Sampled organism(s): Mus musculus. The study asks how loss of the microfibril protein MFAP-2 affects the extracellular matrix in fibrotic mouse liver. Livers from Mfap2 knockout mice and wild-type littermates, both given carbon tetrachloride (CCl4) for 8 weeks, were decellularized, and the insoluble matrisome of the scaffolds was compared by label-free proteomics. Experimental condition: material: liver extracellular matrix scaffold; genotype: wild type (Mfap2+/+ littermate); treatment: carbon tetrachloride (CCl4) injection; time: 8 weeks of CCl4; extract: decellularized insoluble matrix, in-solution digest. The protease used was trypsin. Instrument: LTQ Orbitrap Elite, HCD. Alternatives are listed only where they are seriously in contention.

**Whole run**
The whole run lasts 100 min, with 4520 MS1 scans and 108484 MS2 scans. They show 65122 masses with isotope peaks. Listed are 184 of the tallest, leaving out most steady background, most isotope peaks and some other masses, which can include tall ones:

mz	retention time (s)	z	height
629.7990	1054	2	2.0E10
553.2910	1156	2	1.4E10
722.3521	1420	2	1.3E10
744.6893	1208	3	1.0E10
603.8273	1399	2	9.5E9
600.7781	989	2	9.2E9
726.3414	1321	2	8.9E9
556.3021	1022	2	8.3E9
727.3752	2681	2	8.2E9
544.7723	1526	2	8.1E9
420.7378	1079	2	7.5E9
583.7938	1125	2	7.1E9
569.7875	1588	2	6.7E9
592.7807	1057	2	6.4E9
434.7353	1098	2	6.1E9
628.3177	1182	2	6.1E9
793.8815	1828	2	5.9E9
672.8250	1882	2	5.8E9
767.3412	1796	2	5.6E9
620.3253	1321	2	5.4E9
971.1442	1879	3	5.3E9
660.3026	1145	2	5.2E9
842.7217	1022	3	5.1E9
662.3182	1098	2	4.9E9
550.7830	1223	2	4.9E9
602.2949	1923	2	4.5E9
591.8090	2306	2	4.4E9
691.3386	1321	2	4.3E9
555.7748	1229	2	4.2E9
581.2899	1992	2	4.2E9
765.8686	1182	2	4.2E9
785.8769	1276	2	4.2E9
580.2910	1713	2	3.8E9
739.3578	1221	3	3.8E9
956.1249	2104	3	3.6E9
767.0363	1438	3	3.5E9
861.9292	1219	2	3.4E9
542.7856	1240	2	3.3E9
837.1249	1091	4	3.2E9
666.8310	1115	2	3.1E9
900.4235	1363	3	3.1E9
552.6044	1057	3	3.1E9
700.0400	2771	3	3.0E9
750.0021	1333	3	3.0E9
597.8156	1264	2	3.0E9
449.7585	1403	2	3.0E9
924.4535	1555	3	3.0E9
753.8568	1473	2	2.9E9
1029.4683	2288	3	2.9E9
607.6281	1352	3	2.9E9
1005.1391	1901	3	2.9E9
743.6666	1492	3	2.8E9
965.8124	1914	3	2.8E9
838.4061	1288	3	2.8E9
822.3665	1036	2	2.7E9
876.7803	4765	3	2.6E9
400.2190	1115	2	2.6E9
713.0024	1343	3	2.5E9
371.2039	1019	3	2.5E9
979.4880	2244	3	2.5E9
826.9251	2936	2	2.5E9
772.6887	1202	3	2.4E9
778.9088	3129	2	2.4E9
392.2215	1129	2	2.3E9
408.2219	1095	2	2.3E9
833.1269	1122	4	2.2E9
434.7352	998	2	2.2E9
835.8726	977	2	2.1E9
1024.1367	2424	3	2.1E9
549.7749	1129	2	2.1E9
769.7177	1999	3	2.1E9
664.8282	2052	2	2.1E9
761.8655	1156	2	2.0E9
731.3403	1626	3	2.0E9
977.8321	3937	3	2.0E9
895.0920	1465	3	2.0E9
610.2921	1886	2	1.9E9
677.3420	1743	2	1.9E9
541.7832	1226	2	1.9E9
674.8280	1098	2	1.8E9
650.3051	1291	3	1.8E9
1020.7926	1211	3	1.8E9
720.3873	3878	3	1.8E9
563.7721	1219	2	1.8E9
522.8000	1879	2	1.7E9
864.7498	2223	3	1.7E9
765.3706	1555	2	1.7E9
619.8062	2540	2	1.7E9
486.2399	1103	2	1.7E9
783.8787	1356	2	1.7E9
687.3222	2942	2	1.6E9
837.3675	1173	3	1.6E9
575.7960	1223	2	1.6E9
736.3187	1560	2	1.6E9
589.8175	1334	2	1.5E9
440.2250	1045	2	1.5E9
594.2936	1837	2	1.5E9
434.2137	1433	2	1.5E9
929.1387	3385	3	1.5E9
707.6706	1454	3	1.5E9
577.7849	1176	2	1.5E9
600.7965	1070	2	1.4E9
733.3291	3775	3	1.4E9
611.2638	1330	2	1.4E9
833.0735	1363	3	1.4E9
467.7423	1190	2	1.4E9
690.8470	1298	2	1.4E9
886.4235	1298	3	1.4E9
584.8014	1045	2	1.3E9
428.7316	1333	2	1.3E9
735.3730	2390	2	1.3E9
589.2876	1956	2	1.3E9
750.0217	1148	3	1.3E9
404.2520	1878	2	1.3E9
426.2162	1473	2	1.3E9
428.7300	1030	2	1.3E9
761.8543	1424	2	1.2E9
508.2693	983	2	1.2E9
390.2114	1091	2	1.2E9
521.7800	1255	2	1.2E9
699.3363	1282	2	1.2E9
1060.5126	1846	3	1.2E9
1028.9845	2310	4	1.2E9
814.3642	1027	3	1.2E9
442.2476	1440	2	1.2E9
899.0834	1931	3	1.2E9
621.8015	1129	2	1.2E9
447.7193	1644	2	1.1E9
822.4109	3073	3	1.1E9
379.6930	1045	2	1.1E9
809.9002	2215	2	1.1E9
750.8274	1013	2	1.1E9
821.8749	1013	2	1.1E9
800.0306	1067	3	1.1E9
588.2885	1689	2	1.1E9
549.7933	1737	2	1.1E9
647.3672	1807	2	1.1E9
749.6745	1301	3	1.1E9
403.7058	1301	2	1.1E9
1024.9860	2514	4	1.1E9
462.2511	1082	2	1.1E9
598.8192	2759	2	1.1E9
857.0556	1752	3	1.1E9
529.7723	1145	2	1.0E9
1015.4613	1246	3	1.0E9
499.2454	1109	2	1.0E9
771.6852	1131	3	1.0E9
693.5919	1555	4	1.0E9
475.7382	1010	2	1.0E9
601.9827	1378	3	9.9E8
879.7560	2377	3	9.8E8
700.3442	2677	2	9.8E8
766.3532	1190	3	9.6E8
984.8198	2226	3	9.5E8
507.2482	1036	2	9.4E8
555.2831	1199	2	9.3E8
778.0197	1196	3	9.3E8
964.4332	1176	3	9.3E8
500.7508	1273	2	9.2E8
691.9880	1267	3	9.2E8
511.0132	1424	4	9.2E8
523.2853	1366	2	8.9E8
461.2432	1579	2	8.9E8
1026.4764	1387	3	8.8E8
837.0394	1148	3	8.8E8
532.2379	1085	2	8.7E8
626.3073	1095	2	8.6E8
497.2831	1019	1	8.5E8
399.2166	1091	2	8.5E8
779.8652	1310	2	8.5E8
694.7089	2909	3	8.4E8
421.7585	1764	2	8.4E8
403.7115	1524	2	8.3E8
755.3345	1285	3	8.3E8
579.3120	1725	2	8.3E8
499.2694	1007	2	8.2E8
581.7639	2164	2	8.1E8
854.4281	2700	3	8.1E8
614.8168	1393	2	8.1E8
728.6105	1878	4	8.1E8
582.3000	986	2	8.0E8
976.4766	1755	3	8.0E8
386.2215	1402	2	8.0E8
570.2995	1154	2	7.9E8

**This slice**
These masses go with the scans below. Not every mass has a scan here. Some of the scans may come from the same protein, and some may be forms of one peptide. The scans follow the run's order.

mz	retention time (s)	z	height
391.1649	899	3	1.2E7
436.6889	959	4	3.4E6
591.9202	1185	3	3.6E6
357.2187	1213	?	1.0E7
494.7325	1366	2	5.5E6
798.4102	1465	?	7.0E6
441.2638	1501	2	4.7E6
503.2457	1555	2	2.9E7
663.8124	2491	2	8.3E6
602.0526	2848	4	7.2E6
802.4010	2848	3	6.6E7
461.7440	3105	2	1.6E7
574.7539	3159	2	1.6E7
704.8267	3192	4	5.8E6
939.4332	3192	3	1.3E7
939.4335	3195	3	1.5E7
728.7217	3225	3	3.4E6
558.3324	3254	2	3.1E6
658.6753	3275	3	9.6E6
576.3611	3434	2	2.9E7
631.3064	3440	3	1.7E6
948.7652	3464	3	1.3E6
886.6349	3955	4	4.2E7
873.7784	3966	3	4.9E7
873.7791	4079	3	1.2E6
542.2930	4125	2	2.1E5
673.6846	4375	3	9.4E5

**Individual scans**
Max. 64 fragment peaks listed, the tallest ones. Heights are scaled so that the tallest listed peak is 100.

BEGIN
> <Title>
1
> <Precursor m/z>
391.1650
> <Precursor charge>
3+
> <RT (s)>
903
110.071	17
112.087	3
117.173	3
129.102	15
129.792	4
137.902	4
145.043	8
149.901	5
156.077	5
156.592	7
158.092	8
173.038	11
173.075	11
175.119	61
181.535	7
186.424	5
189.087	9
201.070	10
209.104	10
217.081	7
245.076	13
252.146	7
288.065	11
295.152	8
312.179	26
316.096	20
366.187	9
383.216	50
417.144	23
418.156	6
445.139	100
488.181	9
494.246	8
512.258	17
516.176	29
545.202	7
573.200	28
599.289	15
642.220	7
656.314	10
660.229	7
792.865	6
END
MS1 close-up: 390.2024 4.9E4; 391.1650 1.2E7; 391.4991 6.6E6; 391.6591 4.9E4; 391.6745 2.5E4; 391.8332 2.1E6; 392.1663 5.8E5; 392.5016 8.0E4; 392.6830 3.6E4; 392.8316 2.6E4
Suggested sequence: M(+15.99)AD(-18.01)EAGSEAHR, probability 0.75; M(+15.99)ADE(-18.01)AGSEAHR, probability 0.05; anything else, probability 0.20
From: Fibrinogen alpha chain (Fga, E9PV24), if the peptide is right
Labelled peaks, taking the likeliest candidate: 110.071: Imm-H, 112.087: Imm-R-NH3, 156.592: y2^2, 158.092: y1-NH3, 175.119: y1, 189.087: int SE-CO, 201.070: b2-H2O, 209.104: int AH, 217.081: int SE, 295.152: y2-NH3, 312.179: y2, 316.096: b3, 366.187: y3-NH3, 383.216: y3, 417.144: a4, 445.139: b4, 488.181: a5, 494.246: y4-H2O, 512.258: y4, 516.176: b5, 545.202: a6, 573.200: b6, 599.289: y5, 642.220: b7-H2O, 656.314: y6, 660.229: b7

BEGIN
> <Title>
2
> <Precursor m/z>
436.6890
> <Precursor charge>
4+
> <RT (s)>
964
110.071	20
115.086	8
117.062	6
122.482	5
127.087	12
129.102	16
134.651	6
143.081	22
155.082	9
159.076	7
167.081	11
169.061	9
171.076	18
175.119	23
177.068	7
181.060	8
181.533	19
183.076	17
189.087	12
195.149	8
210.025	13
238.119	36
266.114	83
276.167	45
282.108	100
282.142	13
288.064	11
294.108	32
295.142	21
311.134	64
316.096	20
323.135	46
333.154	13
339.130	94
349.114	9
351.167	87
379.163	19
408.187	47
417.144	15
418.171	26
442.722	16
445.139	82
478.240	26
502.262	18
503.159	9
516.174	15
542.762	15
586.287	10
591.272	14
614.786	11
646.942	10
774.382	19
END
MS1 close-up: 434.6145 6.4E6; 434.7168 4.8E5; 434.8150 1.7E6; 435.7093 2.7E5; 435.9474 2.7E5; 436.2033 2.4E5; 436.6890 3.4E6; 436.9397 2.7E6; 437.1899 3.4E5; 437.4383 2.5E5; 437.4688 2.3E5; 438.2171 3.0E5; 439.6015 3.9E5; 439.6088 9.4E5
Suggested sequence: M(+15.99)AD(-18.01)EAGSEAHREGETR, probability 0.80; M(+15.99)ADE(-18.01)AGSEAHREGETR, probability 0.05; anything else, probability 0.15
From: Fibrinogen alpha chain (Fga, E9PV24)
Labelled peaks, taking the likeliest candidate: 110.071: Imm-H, 155.082: b2-CH4SO, 175.119: y1, 276.167: y2, 316.096: b3, 417.144: a4, 442.722: y7^2, 445.139: b4, 478.240: y8^2, 516.174: b5, 542.762: y9^2, 591.272: y5, 614.786: y11^2

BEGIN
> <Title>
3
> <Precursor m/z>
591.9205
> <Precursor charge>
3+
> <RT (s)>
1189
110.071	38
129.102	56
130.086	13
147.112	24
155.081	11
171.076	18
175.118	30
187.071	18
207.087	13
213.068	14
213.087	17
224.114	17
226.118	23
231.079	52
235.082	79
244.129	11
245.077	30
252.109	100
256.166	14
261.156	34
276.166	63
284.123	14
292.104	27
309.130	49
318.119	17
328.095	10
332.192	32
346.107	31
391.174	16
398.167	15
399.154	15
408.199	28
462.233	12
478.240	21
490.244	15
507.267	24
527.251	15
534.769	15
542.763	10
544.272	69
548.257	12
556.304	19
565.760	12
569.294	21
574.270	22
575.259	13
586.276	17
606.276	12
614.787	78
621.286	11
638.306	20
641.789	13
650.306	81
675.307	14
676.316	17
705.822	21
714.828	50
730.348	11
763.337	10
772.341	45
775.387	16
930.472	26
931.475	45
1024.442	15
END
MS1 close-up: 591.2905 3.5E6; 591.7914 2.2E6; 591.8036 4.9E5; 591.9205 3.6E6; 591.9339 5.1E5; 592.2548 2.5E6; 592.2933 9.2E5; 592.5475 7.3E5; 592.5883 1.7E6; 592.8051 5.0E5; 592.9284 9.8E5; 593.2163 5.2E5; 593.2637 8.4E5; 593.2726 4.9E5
Suggested sequence: (+27.99)-MADEAGSEAHREGETR, probability 0.75; anything else, probability 0.25
From: Fibrinogen alpha chain (Fga, E9PV24), if the peptide is right
Labelled peaks: 110.071: Imm-H, 175.118: y1, 213.068: b2-H2O, 231.079: b2, 276.166: y2, 328.095: b3-H2O, 346.107: b3, 462.233: y4, 478.240: y8^2, 542.763: y9^2, 586.276: y10^2, 606.276: y11-NH3^2, 614.787: y11^2, 641.789: y12-NH3^2, 650.306: y12^2, 705.822: y13-H2O^2, 714.828: y13^2, 730.348: y6-NH3, 763.337: y14-H2O^2, 772.341: y14^2

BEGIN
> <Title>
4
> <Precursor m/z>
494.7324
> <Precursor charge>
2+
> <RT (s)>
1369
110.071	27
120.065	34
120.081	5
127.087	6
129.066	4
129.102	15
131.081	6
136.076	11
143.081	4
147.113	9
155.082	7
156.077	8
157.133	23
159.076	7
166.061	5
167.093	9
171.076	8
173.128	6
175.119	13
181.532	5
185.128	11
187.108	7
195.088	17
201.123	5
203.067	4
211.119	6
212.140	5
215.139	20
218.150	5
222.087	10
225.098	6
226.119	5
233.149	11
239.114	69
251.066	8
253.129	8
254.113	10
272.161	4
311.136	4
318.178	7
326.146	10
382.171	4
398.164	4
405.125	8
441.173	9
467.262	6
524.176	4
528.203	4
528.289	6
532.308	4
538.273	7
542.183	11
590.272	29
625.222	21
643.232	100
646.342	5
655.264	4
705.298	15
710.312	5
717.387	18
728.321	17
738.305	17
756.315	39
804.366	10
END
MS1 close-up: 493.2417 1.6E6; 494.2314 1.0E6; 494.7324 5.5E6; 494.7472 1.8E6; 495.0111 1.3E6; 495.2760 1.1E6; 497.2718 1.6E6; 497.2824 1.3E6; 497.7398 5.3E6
Suggested sequence: THSDSDILT, probability 0.99
From: Fibrinogen alpha chain (Fga, E9PV24)
Labelled peaks: 110.071: Imm-H, 120.065: y1, 203.067: int SD, 211.119: a2, 215.139: y2-H2O, 225.098: int HS, 233.149: y2, 239.114: b2, 326.146: b3, 405.125: int SDSD, 441.173: b4, 528.203: b5, 625.222: b6-H2O, 643.232: b6, 728.321: a7, 738.305: b7-H2O, 756.315: b7

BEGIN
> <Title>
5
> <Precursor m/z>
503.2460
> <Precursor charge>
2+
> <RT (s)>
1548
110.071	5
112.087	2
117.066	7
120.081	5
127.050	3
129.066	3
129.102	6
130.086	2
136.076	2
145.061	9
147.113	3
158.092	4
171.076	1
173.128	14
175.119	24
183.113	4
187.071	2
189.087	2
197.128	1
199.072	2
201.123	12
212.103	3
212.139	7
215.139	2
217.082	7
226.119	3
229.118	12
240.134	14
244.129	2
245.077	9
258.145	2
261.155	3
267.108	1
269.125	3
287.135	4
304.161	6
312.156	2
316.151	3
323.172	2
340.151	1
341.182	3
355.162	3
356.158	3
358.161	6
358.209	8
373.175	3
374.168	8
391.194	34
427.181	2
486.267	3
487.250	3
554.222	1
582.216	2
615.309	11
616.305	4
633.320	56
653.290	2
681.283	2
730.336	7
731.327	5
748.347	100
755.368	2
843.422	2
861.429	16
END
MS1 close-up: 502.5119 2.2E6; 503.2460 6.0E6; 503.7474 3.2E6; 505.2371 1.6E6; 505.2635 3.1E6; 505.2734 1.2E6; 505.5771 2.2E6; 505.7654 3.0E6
Suggested sequence: GSLDELSER, probability 0.99
From: Fibrinogen alpha chain (Fga, E9PV24)
Labelled peaks: 112.087: Imm-R-NH3, 117.066: a2, 127.050: b2-H2O, 145.061: b2, 158.092: y1-NH3, 173.128: int SL-CO, 175.119: y1, 183.113: int SL-H2O, 189.087: int SE-CO, 199.072: int SE-H2O, 201.123: int SL, 217.082: int SE, 229.118: int LD, 240.134: b3-H2O, 244.129: y4-NH3^2, 245.077: int DE, 258.145: b3, 287.135: y2-NH3, 304.161: y2, 316.151: int SLD, 340.151: int LDE-H2O, 355.162: b4-H2O, 358.161: int LDE, 373.175: b4, 374.168: y3-NH3, 391.194: y3, 486.267: y4-H2O, 487.250: y4-NH3, 633.320: y5, 730.336: y6-H2O, 731.327: y6-NH3, 748.347: y6, 843.422: y7-H2O, 861.429: y7

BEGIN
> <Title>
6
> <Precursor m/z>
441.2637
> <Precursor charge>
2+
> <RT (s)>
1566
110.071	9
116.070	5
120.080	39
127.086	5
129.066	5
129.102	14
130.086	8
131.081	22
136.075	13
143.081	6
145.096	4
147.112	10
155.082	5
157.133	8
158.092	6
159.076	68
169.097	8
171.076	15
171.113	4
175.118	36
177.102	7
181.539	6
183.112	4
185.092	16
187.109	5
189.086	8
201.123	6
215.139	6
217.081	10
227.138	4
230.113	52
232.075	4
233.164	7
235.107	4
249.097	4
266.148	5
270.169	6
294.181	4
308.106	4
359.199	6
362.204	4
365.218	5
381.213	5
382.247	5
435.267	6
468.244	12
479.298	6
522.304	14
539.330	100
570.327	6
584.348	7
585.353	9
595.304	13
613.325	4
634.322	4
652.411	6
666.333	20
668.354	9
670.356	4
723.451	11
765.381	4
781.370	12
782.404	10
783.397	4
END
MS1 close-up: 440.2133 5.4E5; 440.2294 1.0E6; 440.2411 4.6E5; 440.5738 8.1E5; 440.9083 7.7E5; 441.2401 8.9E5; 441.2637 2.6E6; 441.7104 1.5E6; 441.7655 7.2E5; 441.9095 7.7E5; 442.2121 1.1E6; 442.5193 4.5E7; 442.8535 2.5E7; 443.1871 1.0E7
Suggested sequence: SAALPPAVR, probability 0.90
From: SEC24 homolog D, COPII coat complex component (Sec24d, Q6NXL1)
Labelled peaks: 131.081: a2, 143.081: int AA, 158.092: y1-NH3, 159.076: b2, 169.097: int PA, 171.113: int AV, 175.118: y1, 230.113: b3, 266.148: int PPA, 270.169: y5^2, 365.218: int PPAV, 522.304: y5-NH3, 539.330: y5, 652.411: y6, 723.451: y7

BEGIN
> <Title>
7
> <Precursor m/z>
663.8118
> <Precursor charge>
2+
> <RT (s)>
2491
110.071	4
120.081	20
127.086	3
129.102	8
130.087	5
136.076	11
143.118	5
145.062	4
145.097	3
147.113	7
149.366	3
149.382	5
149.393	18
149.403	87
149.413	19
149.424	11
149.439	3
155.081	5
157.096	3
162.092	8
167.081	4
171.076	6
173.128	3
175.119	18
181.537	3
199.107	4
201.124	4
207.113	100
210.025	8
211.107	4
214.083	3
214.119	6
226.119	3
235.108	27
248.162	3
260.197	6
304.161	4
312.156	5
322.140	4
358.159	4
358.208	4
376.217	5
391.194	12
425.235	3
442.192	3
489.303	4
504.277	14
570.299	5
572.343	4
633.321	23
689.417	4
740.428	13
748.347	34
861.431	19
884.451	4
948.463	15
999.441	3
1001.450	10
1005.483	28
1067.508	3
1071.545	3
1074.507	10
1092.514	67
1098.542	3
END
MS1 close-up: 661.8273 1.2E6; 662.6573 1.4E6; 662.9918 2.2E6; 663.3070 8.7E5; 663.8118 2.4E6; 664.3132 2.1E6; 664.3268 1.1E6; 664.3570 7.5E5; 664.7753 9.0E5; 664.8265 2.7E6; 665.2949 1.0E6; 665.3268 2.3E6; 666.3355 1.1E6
Compared with scan 5, the neutral mass is about 321.13 Da heavier. Recurring here: scan 5's y1, y2, y3, y5, y6 and y7.
Suggested sequence: SFSGSLDELSER, probability 0.99
From: Fibrinogen alpha chain (Fga, E9PV24)
Labelled peaks: 120.081: Imm-F, 145.062: int SG, 173.128: int SL-CO, 175.119: y1, 201.124: int SL, 207.113: a2, 235.108: b2, 304.161: y2, 322.140: b3, 358.159: int LDE, 391.194: y3, 504.277: y4, 633.321: y5, 748.347: y6, 861.431: y7, 948.463: y8, 1005.483: y9, 1074.507: y10-H2O, 1092.514: y10

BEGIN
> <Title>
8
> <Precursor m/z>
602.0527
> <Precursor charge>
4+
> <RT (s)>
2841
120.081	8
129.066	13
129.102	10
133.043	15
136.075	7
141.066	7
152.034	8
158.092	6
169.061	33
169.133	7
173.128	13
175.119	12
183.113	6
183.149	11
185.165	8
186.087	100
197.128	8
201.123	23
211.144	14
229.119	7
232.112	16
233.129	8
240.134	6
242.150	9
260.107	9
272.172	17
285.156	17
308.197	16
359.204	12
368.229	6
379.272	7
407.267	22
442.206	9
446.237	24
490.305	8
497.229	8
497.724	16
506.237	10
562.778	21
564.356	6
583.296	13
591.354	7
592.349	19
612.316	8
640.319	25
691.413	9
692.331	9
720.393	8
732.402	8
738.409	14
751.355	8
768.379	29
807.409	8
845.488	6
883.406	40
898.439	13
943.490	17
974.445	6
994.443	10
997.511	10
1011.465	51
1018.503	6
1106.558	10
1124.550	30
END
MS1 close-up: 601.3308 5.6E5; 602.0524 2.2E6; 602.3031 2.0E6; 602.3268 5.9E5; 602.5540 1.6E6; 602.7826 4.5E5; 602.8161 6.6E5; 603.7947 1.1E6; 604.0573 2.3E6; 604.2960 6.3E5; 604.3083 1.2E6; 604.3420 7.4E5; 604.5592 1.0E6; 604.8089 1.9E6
Suggested sequence: GQVPPLVTTEC(+57.02)VIQDQGHSSPR, probability 0.99
From: SEC24 homolog D, COPII coat complex component (Sec24d, Q6NXL1)
Labelled peaks: 133.043: Imm-C(cam), 158.092: a2, 169.061: b2-NH3, 169.133: int VP-CO, 173.128: int VT-CO, 175.119: y1, 183.113: int VT-H2O, 183.149: int PL-CO, 186.087: b2, 197.128: int VP, 201.123: int VT, 211.144: int PL, 232.112: int C(+57.02)V-CO, 242.150: int IQ, 260.107: int C(+57.02)V, 272.172: y2, 285.156: b3, 308.197: int PPL, 359.204: y3, 407.267: int VPPL, 442.206: y8^2, 446.237: y4, 497.229: y9-H2O^2, 497.724: y9-NH3^2, 506.237: y9^2, 562.778: y10^2, 564.356: a6, 583.296: y5, 592.349: b6, 612.316: y11^2, 640.319: y6, 691.413: b7, 692.331: y12^2, 751.355: y7-NH3, 768.379: y7, 883.406: y8, 898.439: y16-H2O^2, 994.443: y9-NH3, 1011.465: y9, 1124.550: y10

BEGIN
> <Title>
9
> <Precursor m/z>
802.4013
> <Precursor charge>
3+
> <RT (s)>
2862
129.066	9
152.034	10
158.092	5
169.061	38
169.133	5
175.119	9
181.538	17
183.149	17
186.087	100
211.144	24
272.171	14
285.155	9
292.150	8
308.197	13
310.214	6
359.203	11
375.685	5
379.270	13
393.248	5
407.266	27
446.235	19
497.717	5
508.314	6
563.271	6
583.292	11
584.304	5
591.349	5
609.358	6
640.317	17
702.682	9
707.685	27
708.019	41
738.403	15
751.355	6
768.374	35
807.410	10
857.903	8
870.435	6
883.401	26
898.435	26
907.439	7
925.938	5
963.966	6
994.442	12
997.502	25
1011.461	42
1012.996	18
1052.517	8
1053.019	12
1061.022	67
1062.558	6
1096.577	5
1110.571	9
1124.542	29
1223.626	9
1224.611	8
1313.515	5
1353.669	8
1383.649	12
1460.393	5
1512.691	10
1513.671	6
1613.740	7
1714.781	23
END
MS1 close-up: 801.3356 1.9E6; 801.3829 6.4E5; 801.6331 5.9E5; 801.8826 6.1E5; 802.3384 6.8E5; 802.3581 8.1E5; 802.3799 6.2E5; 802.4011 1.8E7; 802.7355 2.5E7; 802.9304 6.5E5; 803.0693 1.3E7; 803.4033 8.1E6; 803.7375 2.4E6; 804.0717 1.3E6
Same neutral mass as scan 8, in a different charge state and at about the same time. The peaks in common include that scan's y3, y4, y5, y6, y7, y8, y9 and y10.
Suggested sequence: GQVPPLVTTEC(+57.02)VIQDQGHSSPR, probability 0.99
From: SEC24 homolog D, COPII coat complex component (Sec24d, Q6NXL1)
Labelled peaks: 158.092: a2, 169.061: b2-NH3, 175.119: y1, 183.149: int PL-CO, 186.087: b2, 211.144: int PL, 272.171: y2, 285.155: b3, 292.150: y5^2, 308.197: int PPL, 310.214: int PLV, 359.203: y3, 375.685: y7-H2O^2, 407.266: int VPPL, 446.235: y4, 497.717: y9-NH3^2, 508.314: int PPLVT, 583.292: y5, 609.358: int PPLVTT, 640.317: y6, 707.685: y19^3, 708.019: y19^3 isotope, 751.355: y7-NH3, 768.374: y7, 857.903: y15^2, 883.401: y8, 898.435: y16-H2O^2, 907.439: y16^2, 963.966: y17^2, 994.442: y9-NH3, 1011.461: y9, 1052.517: y19-NH3^2, 1053.019: y19-NH3^2 isotope, 1061.022: y19^2, 1110.571: y20^2, 1124.542: y10, 1223.626: y11, 1383.649: y12, 1512.691: y13, 1613.740: y14, 1714.781: y15

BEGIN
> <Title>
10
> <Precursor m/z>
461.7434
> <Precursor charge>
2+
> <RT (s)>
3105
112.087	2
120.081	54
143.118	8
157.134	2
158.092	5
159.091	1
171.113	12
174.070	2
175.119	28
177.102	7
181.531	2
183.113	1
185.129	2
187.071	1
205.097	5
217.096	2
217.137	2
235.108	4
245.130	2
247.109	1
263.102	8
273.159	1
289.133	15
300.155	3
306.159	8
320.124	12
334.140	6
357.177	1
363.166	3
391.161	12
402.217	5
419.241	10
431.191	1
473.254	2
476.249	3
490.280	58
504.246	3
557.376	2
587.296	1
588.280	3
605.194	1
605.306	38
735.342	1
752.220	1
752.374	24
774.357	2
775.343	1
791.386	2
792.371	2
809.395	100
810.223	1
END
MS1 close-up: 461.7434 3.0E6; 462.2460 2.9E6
Suggested sequence: IGFDAIMR, probability 0.99
From: SEC24 homolog D, COPII coat complex component (Sec24d, Q6NXL1)
Labelled peaks: 112.087: Imm-R-NH3, 120.081: Imm-F, 143.118: a2, 157.134: int AI-CO, 158.092: y1-NH3, 171.113: b2, 175.119: y1, 177.102: int GF-CO, 185.129: int AI, 187.071: int DA, 205.097: int GF, 217.137: int IM-CO, 235.108: int FD-CO, 245.130: int IM, 263.102: int FD, 289.133: y2-NH3, 300.155: int DAI, 306.159: y2, 320.124: int GFD, 334.140: int FDA, 391.161: int GFDA, 402.217: y3-NH3, 419.241: y3, 473.254: y4-NH3, 476.249: a5, 490.280: y4, 504.246: b5, 587.296: y5-H2O, 588.280: y5-NH3, 605.306: y5, 735.342: y6-NH3, 752.374: y6, 791.386: y7-H2O, 792.371: y7-NH3, 809.395: y7

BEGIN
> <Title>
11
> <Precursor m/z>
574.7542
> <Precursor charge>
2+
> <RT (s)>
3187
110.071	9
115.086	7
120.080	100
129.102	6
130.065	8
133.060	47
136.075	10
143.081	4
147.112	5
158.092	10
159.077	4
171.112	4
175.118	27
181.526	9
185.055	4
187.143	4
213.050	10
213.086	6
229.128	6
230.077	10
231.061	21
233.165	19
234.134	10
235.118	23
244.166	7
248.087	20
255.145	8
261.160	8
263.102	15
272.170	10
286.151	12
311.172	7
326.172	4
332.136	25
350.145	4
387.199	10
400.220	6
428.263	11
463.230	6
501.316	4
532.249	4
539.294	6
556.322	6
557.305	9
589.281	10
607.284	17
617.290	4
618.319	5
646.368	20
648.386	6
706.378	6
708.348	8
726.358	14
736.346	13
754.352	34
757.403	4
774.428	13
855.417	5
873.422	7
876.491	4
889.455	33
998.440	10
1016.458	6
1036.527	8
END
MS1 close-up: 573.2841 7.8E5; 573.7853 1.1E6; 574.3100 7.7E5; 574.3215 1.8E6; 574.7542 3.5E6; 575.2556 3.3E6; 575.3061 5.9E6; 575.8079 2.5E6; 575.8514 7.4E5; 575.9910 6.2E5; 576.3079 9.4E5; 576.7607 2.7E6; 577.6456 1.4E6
Suggested sequence: HPDLSGFFDN, probability 0.99
From: Fibrinogen alpha chain (Fga, E9PV24)
Labelled peaks: 110.071: Imm-H, 120.080: Imm-F, 133.060: y1, 213.086: int PD, 230.077: y2-H2O, 231.061: y2-NH3, 235.118: b2, 248.087: y2, 263.102: int FD, 326.172: int PDL, 332.136: b3-H2O, 350.145: b3, 463.230: b4, 532.249: b5-H2O, 607.284: b6, 617.290: int PDLSGF, 726.358: a7, 736.346: b7-H2O, 754.352: b7, 998.440: b9-H2O

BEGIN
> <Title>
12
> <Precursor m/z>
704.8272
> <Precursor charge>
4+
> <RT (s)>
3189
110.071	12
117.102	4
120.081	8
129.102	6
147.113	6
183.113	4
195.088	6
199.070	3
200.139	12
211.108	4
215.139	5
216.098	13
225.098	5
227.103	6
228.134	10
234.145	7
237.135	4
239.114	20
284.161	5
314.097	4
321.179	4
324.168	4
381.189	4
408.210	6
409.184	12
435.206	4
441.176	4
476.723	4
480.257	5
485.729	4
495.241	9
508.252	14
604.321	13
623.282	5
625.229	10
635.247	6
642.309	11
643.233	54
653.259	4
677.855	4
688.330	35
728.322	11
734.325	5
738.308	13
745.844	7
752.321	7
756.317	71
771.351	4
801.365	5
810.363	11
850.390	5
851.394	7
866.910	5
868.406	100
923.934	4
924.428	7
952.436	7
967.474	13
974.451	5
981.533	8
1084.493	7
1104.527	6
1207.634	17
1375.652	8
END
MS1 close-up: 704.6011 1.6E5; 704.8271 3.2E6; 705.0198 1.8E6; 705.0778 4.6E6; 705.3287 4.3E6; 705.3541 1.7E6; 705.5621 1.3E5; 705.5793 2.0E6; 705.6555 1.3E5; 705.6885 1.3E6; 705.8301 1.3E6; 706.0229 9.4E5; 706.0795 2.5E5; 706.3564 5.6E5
Relative to scan 4, the neutral mass is about 1827.83 Da heavier. Shared peaks include that scan's b2, b4, b6 and b7.
Suggested sequence: THSDSDILTNIEDPSSHVPEFSSSSK, probability 0.99
From: Fibrinogen alpha chain (Fga, E9PV24)
Labelled peaks: 110.071: Imm-H, 120.081: Imm-F, 129.102: y1-H2O, 147.113: y1, 200.139: int NI-CO, 215.139: int LT, 216.098: int TN, 225.098: int HS, 227.103: int PE, 228.134: int NI, 234.145: y2, 237.135: int HV, 239.114: b2, 321.179: y3, 324.168: int SHV, 408.210: y4, 409.184: int PSSH, 435.206: b8^2, 441.176: b4, 476.723: b9-H2O^2, 485.729: b9^2, 495.241: y5, 508.252: int PSSHV, 625.229: b6-H2O, 642.309: y6, 643.233: b6, 688.330: y13^2, 728.322: a7, 738.308: b7-H2O, 745.844: y14^2, 756.317: b7, 771.351: y7, 801.365: y15-H2O^2, 810.363: y15^2, 850.390: y8-H2O, 851.394: b8-H2O, 866.910: y16^2, 868.406: y8, 923.934: y17^2, 924.428: y17^2 isotope, 952.436: b9-H2O, 967.474: y9, 974.451: y18^2, 1084.493: b10, 1104.527: y10, 1375.652: y13

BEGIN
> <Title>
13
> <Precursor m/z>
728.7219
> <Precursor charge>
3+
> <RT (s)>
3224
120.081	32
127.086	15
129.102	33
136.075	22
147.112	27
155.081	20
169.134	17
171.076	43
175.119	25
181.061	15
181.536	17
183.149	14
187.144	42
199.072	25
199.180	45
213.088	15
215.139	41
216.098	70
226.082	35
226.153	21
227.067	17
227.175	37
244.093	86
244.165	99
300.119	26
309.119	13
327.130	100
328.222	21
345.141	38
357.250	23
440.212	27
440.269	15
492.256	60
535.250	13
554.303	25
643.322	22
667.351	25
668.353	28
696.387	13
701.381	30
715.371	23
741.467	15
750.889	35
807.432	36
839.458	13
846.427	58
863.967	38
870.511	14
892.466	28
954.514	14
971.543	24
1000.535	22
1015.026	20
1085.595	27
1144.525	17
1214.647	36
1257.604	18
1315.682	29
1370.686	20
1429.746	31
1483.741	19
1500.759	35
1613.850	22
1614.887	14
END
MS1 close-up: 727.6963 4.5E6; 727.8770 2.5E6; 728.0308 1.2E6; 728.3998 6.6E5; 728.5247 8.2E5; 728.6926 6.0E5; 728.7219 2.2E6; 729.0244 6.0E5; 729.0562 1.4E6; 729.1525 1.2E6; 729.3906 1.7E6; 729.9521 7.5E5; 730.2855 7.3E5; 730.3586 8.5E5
Suggested sequence: NETIILANTENTELRDLPK, probability 0.99
From: Twinfilin-1 (Twf1, Q91YR1)
Labelled peaks: 129.102: y1-H2O, 147.112: y1, 187.144: int TI-CO, 199.180: int II-CO, 215.139: int TI, 216.098: a2, 226.082: b2-H2O, 226.153: y2-H2O, 227.067: b2-NH3, 227.175: int II, 244.093: b2, 244.165: y2, 327.130: b3-H2O, 328.222: int TII, 345.141: b3, 357.250: y3, 440.212: b4-H2O, 715.371: y12^2, 741.467: y6, 750.889: y13^2, 807.432: y14^2, 863.967: y15^2, 870.511: y7, 954.514: y8-NH3, 971.543: y8, 1085.595: y9, 1214.647: y10, 1315.682: y11, 1429.746: y12, 1483.741: y13-NH3, 1500.759: y13, 1613.850: y14

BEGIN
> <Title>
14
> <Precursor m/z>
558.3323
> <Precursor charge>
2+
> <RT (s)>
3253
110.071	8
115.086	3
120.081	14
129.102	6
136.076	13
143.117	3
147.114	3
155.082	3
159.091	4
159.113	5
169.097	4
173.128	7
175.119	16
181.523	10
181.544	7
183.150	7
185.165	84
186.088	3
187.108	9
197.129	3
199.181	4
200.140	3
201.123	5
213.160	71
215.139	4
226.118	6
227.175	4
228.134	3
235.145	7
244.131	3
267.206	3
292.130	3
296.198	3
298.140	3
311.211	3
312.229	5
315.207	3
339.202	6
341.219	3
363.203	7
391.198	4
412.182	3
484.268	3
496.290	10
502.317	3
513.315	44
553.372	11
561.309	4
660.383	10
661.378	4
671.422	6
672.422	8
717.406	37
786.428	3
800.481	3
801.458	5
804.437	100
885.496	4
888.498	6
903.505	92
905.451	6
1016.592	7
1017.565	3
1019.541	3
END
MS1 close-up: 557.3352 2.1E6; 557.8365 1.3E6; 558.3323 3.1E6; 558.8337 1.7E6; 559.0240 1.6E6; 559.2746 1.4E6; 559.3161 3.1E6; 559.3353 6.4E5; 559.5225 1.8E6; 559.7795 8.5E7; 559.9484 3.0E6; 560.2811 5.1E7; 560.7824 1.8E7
Suggested sequence: VLVSGFPAGLR, probability 0.99
From: Interferon-induced 35 kDa protein homolog (Ifi35, Q9D8C4)
Labelled peaks: 120.081: Imm-F, 159.113: int VS-CO, 169.097: int PA, 175.119: y1, 185.165: a2, 187.108: int VS, 213.160: b2, 226.118: int PAG, 244.131: int VSG, 292.130: int SGF, 312.229: b3, 339.202: int PAGL, 391.198: int VSGF, 496.290: y5-NH3, 513.315: y5, 660.383: y6, 717.406: y7, 786.428: y8-H2O, 804.437: y8, 885.496: y9-H2O, 903.505: y9, 1016.592: y10

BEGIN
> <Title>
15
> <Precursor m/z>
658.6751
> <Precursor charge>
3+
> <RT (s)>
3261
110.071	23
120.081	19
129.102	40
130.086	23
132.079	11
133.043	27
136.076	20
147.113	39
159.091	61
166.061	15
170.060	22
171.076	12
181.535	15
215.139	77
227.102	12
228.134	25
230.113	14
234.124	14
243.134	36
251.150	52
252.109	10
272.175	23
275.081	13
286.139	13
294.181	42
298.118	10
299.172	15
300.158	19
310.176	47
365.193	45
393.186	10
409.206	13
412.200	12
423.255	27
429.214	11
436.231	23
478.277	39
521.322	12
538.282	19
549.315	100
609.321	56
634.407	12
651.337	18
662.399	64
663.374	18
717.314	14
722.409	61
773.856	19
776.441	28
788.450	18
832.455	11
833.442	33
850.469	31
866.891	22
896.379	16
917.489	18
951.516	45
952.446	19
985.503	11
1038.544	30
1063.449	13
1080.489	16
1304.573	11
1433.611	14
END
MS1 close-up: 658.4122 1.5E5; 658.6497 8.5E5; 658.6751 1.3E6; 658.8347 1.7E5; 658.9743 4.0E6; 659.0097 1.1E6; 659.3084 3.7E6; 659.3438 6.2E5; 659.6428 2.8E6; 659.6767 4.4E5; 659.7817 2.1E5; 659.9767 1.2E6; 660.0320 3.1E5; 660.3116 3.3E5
Suggested sequence: IHNLALNC(+57.02)STQLADLYK, probability 0.99
From: SEC24 homolog D, COPII coat complex component (Sec24d, Q6NXL1)
Labelled peaks: 110.071: Imm-H, 129.102: y1-H2O, 130.086: y1-NH3, 133.043: Imm-C(cam), 136.076: Imm-Y, 147.113: y1, 228.134: int NL, 230.113: int TQ, 251.150: b2, 252.109: int HN, 275.081: int NC(+57.02), 299.172: int NLA, 310.176: y2, 365.193: b3, 423.255: y3, 436.231: int HNLA, 478.277: b4, 521.322: a5, 538.282: y4, 549.315: b5, 609.321: y5, 634.407: a6, 662.399: b6, 722.409: y6, 776.441: b7, 832.455: y7-H2O, 833.442: y7-NH3, 850.469: y7, 951.516: y8, 1038.544: y9
Probably co-isolated: IEWLESHQDADIEDFK/3 at m/z 658.97, with 243.134: b2, 294.181: y2, 409.206: y3, 429.214: b3, 651.337: y5, 1080.489: y9, 1304.573: y11, 1433.611: y12

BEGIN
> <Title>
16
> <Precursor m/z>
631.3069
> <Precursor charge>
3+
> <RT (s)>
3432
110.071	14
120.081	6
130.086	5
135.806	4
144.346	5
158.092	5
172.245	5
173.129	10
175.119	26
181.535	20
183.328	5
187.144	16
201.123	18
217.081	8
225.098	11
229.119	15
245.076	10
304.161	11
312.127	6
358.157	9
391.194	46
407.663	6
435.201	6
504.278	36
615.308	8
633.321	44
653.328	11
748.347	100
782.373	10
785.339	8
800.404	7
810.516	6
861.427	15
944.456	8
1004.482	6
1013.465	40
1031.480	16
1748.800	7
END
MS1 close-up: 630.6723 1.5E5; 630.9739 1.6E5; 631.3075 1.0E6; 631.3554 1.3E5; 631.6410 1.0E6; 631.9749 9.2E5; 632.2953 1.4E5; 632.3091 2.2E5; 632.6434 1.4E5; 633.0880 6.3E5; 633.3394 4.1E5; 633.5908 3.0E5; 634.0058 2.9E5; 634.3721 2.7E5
Relative to scan 7, this peptide measures about 565.29 Da heavier. Shared peaks include scan 7's y1, y2, y3, y4, y5, y6 and y7.
Suggested sequence: LDISHSFSGSLDELSER, probability 0.99
From: Fibrinogen alpha chain (Fga, E9PV24)
Labelled peaks: 110.071: Imm-H, 120.081: Imm-F, 158.092: y1-NH3, 175.119: y1, 201.123: a2, 217.081: int SE, 225.098: int SH, 229.119: b2, 245.076: int DE, 304.161: y2, 391.194: y3, 504.278: y4, 615.308: y5-H2O, 633.321: y5, 653.328: b6, 748.347: y6, 861.427: y7, 944.456: b9, 1013.465: b10-H2O, 1031.480: b10

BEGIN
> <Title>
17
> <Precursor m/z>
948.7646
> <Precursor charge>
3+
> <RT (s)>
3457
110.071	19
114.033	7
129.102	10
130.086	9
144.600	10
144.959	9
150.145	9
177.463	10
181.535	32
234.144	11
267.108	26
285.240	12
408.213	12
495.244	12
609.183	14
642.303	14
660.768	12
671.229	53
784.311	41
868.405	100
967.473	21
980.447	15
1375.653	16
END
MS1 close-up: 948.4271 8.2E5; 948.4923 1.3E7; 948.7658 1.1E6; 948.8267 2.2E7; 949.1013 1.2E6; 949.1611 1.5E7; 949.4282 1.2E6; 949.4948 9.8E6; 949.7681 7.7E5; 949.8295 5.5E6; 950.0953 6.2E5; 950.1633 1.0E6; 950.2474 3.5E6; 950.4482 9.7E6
Suggested sequence: (+27.99)-THSDSDILTNIEDPSSHVPEFSSSSK, probability 0.40; anything else, probability 0.60
From: Fibrinogen alpha chain (Fga, E9PV24), if the peptide is right
Labelled peaks: 110.071: Imm-H, 129.102: y1-H2O, 130.086: y1-NH3, 234.144: y2, 267.108: b2, 408.213: y4, 495.244: y5, 642.303: y6, 671.229: b6, 784.311: b7, 868.405: y8, 967.473: y9, 980.447: b9-H2O, 1375.653: y13

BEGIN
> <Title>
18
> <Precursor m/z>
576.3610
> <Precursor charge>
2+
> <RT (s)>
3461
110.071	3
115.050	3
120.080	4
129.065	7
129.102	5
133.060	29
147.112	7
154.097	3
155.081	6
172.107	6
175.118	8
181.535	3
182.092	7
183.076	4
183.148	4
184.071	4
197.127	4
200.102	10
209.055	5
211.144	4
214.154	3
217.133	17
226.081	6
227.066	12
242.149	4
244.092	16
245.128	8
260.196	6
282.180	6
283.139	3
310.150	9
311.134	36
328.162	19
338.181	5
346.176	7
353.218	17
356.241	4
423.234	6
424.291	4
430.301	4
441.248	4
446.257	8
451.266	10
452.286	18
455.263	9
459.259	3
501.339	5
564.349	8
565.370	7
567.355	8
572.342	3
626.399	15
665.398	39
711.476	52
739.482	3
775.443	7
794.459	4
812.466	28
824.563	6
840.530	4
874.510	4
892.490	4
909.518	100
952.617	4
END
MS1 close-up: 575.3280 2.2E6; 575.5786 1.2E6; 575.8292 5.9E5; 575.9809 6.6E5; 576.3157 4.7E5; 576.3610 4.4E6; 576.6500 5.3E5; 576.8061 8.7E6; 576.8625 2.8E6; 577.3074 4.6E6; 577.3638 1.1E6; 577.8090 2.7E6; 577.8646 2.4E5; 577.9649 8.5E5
Suggested sequence: QAQIPLAAVIK, probability 0.99
From: SEC24 homolog D, COPII coat complex component (Sec24d, Q6NXL1)
Labelled peaks: 129.102: y1-H2O, 147.112: y1, 172.107: a2, 182.092: b2-H2O, 183.076: b2-NH3, 200.102: b2, 242.149: int AAV, 260.196: y2, 282.180: int PLA, 310.150: b3-H2O, 311.134: b3-NH3, 328.162: b3, 353.218: int PLAA, 356.241: y7^2, 423.234: b4-H2O, 430.301: y4, 441.248: b4, 452.286: int QIPL, 501.339: y5, 565.370: int PLAAVI, 567.355: p-H2O^2, 711.476: y7, 775.443: b8-H2O, 824.563: y8, 874.510: b9-H2O, 952.617: y9

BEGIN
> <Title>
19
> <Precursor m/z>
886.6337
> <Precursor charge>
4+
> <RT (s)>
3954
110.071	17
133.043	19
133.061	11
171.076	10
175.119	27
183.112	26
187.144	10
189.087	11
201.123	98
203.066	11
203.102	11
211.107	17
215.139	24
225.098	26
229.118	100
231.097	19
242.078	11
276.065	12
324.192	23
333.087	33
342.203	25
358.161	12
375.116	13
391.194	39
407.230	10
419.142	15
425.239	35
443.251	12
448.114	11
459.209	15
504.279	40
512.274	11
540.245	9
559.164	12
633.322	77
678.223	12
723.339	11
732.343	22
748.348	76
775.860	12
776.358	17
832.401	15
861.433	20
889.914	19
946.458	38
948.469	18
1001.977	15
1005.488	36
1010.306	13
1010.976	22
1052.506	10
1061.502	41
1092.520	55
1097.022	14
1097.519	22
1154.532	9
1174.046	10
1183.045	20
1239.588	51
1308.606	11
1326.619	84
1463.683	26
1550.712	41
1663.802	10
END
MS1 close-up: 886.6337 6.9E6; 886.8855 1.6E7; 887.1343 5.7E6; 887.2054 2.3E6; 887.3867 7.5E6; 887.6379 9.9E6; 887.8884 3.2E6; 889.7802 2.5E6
Compared with scan 16, this peptide measures about 1651.61 Da heavier. Shared peaks include that scan's y1, y3, y4, y5, y6 and y7.
Suggested sequence: EVITSDDGSDC(+57.02)GDATELDISHSFSGSLDELSER, probability 0.99
From: Fibrinogen alpha chain (Fga, E9PV24)
Labelled peaks: 110.071: Imm-H, 133.043: Imm-C(cam), 171.076: int TS-H2O, 175.119: y1, 187.144: int IT-CO, 189.087: int TS, 201.123: a2, 203.066: int SD, 203.102: int TE-CO, 211.107: b2-H2O, 215.139: int IT, 225.098: int SH, 229.118: b2, 231.097: int TE, 276.065: int DC(+57.02), 324.192: b3-H2O, 333.087: int DC(+57.02)G, 342.203: b3, 358.161: int ELD, 375.116: int SDDG, 391.194: y3, 419.142: int TSDD, 425.239: b4-H2O, 443.251: b4, 448.114: int DC(+57.02)GD, 459.209: int TELD, 504.279: y4, 512.274: b5-H2O, 633.322: y5, 723.339: y13-H2O^2, 732.343: y13^2, 748.348: y6, 775.860: y14^2, 776.358: y14^2 isotope, 832.401: y15^2, 861.433: y7, 889.914: y16^2, 946.458: y17^2, 948.469: y8, 1001.977: y18-H2O^2, 1005.488: y9, 1010.976: y18^2, 1052.506: y19-H2O^2, 1061.502: y19^2, 1092.520: y10, 1097.022: y20^2, 1097.519: y20^2 isotope, 1154.532: y21^2, 1174.046: y22-H2O^2, 1183.045: y22^2, 1239.588: y11, 1308.606: y12-H2O, 1326.619: y12, 1463.683: y13, 1550.712: y14, 1663.802: y15

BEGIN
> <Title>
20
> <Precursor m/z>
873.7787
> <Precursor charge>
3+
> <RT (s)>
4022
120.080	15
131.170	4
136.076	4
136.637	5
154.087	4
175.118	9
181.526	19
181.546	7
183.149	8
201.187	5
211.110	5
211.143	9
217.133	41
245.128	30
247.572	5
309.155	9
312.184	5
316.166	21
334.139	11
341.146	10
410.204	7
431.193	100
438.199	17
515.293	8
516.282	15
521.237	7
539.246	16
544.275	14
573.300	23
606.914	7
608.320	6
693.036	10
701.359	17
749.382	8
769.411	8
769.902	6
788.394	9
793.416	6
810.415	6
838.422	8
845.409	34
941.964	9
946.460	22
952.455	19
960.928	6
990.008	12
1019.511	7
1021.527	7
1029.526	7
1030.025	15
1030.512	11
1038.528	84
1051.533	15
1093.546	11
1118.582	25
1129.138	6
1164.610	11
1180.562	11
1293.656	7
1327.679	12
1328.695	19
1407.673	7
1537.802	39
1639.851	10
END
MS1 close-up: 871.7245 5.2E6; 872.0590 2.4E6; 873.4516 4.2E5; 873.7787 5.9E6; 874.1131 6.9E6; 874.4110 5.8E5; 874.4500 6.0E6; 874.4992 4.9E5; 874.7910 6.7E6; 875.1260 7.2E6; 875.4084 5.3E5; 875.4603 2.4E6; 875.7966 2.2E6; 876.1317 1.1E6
Suggested sequence: PFADIPPNETPLYLVNHGESGPVR, probability 0.99
From: SEC24 homolog D, COPII coat complex component (Sec24d, Q6NXL1)
Labelled peaks: 120.080: Imm-F, 136.076: Imm-Y, 175.118: y1, 183.149: int IP-CO, 211.143: int IP, 217.133: a2, 245.128: b2, 309.155: int PPN, 316.166: b3, 334.139: int FAD, 341.146: int PNE, 431.193: b4, 438.199: int PPNE, 515.293: y5, 516.282: a5, 539.246: int PPNET, 544.275: b5, 701.359: y7, 769.411: y14^2, 838.422: y8, 952.455: y9, 990.008: y18^2, 1029.526: y19-H2O^2, 1030.025: y19-NH3^2, 1038.528: y19^2, 1051.533: y10, 1164.610: y11, 1327.679: y12, 1537.802: y14

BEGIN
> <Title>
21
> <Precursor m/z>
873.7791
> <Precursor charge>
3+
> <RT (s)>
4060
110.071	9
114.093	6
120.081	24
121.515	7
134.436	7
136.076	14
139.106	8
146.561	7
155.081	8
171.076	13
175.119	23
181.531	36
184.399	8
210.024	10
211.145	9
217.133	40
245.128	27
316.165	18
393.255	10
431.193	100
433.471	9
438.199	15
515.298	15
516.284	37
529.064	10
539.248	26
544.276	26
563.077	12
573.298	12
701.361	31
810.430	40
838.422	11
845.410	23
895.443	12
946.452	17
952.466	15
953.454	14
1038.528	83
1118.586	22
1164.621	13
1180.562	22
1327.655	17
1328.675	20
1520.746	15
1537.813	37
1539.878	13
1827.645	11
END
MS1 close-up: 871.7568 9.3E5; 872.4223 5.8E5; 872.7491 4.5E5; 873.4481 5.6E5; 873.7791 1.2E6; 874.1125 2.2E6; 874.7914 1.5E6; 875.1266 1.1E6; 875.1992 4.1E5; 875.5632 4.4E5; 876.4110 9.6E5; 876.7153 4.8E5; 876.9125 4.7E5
The same precursor as scan 20. Shared peaks include scan 20's y5, y7, y8, y9, y11, y12, y14 and y19^2.
Suggested sequence: PFADIPPNETPLYLVNHGESGPVR, probability 0.99
From: SEC24 homolog D, COPII coat complex component (Sec24d, Q6NXL1)
Labelled peaks: 110.071: Imm-H, 120.081: Imm-F, 136.076: Imm-Y, 155.081: int GP, 175.119: y1, 211.145: int IP, 217.133: a2, 245.128: b2, 316.165: b3, 431.193: b4, 438.199: int PPNE, 515.298: y5, 516.284: a5, 539.248: int PPNET, 544.276: b5, 701.361: y7, 838.422: y8, 952.466: y9, 1038.528: y19^2, 1164.621: y11, 1327.655: y12, 1537.813: y14

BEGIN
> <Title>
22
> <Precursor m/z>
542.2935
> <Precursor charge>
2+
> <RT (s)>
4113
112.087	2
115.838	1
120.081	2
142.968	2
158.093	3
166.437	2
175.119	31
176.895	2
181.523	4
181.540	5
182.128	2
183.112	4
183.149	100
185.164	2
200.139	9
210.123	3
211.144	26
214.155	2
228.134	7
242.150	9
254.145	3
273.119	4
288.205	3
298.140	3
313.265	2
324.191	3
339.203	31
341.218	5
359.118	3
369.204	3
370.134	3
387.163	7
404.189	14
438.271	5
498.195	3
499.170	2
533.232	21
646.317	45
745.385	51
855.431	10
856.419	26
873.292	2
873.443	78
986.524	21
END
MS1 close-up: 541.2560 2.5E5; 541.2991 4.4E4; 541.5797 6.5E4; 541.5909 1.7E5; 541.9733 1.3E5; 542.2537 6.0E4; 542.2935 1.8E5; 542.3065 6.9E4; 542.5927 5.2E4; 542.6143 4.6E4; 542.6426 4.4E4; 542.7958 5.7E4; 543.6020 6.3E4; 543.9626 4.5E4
Suggested sequence: PIQVIENDR, probability 0.99
From: SEC24 homolog D, COPII coat complex component (Sec24d, Q6NXL1)
Labelled peaks: 112.087: Imm-R-NH3, 158.093: y1-NH3, 175.119: y1, 183.149: a2, 200.139: int QV-CO, 211.144: b2, 214.155: int IQ-CO, 228.134: int QV, 242.150: int IQ, 273.119: y2-NH3, 339.203: b3, 341.218: int IQV, 359.118: int END, 387.163: y3-NH3, 404.189: y3, 438.271: b4, 533.232: y4, 646.317: y5, 745.385: y6, 855.431: y7-H2O, 856.419: y7-NH3, 873.443: y7, 986.524: y8

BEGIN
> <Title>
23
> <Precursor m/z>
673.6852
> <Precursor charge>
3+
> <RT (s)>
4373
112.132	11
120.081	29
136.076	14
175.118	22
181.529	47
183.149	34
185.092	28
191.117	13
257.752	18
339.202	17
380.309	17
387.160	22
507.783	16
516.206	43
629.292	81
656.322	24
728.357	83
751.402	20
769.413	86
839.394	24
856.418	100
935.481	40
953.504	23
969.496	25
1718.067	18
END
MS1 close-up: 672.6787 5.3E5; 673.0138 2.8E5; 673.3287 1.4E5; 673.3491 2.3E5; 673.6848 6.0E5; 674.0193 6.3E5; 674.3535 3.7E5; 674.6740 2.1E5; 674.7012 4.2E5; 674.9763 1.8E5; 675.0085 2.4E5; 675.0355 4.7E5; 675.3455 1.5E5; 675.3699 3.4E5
Suggested sequence: KLDPDSIPSPIQVIEN(-17.03)DR, probability 0.75; anything else, probability 0.25
From: SEC24 homolog D, COPII coat complex component (Sec24d, Q6NXL1), if the peptide is right
Labelled peaks: 175.118: y1, 185.092: int PS, 339.202: b3-H2O, 387.160: y3, 516.206: y4, 629.292: y5, 656.322: b6, 728.357: y6, 751.402: b7-H2O, 769.413: b7, 839.394: y7-NH3, 856.418: y7, 935.481: b9-H2O, 953.504: b9, 969.496: y8

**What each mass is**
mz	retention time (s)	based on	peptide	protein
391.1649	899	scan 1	M(+15.99)AD(-18.01)EAGSEAHR (uncertain)	Fga, if the peptide is right
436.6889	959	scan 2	M(+15.99)AD(-18.01)EAGSEAHREGETR (site uncertain)	Fga
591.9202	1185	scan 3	(+27.99)-MADEAGSEAHREGETR (uncertain)	Fga, if the peptide is right
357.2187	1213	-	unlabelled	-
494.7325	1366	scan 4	THSDSDILT	Fga
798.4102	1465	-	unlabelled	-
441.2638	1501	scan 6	SAALPPAVR	Sec24d
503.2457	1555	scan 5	GSLDELSER	Fga
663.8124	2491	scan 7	SFSGSLDELSER	Fga
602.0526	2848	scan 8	GQVPPLVTTEC(+57.02)VIQDQGHSSPR	Sec24d
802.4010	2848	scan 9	GQVPPLVTTEC(+57.02)VIQDQGHSSPR	Sec24d
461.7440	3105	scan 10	IGFDAIMR	Sec24d
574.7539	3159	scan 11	HPDLSGFFDN	Fga
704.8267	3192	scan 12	THSDSDILTNIEDPSSHVPEFSSSSK	Fga
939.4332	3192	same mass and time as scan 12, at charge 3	THSDSDILTNIEDPSSHVPEFSSSSK	Fga
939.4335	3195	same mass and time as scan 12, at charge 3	THSDSDILTNIEDPSSHVPEFSSSSK	Fga
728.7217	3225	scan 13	NETIILANTENTELRDLPK	Twf1
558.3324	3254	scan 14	VLVSGFPAGLR	Ifi35
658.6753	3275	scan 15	IHNLALNC(+57.02)STQLADLYK	Sec24d
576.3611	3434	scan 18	QAQIPLAAVIK	Sec24d
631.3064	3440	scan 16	LDISHSFSGSLDELSER	Fga
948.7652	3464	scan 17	(+27.99)-THSDSDILTNIEDPSSHVPEFSSSSK (only a guess)	Fga, if the peptide is right
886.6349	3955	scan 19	EVITSDDGSDC(+57.02)GDATELDISHSFSGSLDELSER	Fga
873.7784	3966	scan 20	PFADIPPNETPLYLVNHGESGPVR	Sec24d
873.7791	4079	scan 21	PFADIPPNETPLYLVNHGESGPVR	Sec24d
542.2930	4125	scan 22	PIQVIENDR	Sec24d
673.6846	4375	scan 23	KLDPDSIPSPIQVIEN(-17.03)DR (uncertain)	Sec24d, if the peptide is right

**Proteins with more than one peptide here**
- Scans 2, 4, 5, 7, 11, 12, 16 and 19: 8 peptides of Fibrinogen alpha chain (Fga, E9PV24). These scans cover residues 428-470, 486-511 and 525-540 of its 789 residues. Scans 1, 3 and 17 may belong here too.
- Scans 6, 8, 9, 10, 15, 18, 20, 21 and 22: 7 peptides of SEC24 homolog D, COPII coat complex component (Sec24d, Q6NXL1). These scans cover residues 267-275, 289-310, 328-362, 685-692, 762-778 and 899-907 of its 1032 residues. Scan 23 may belong here too.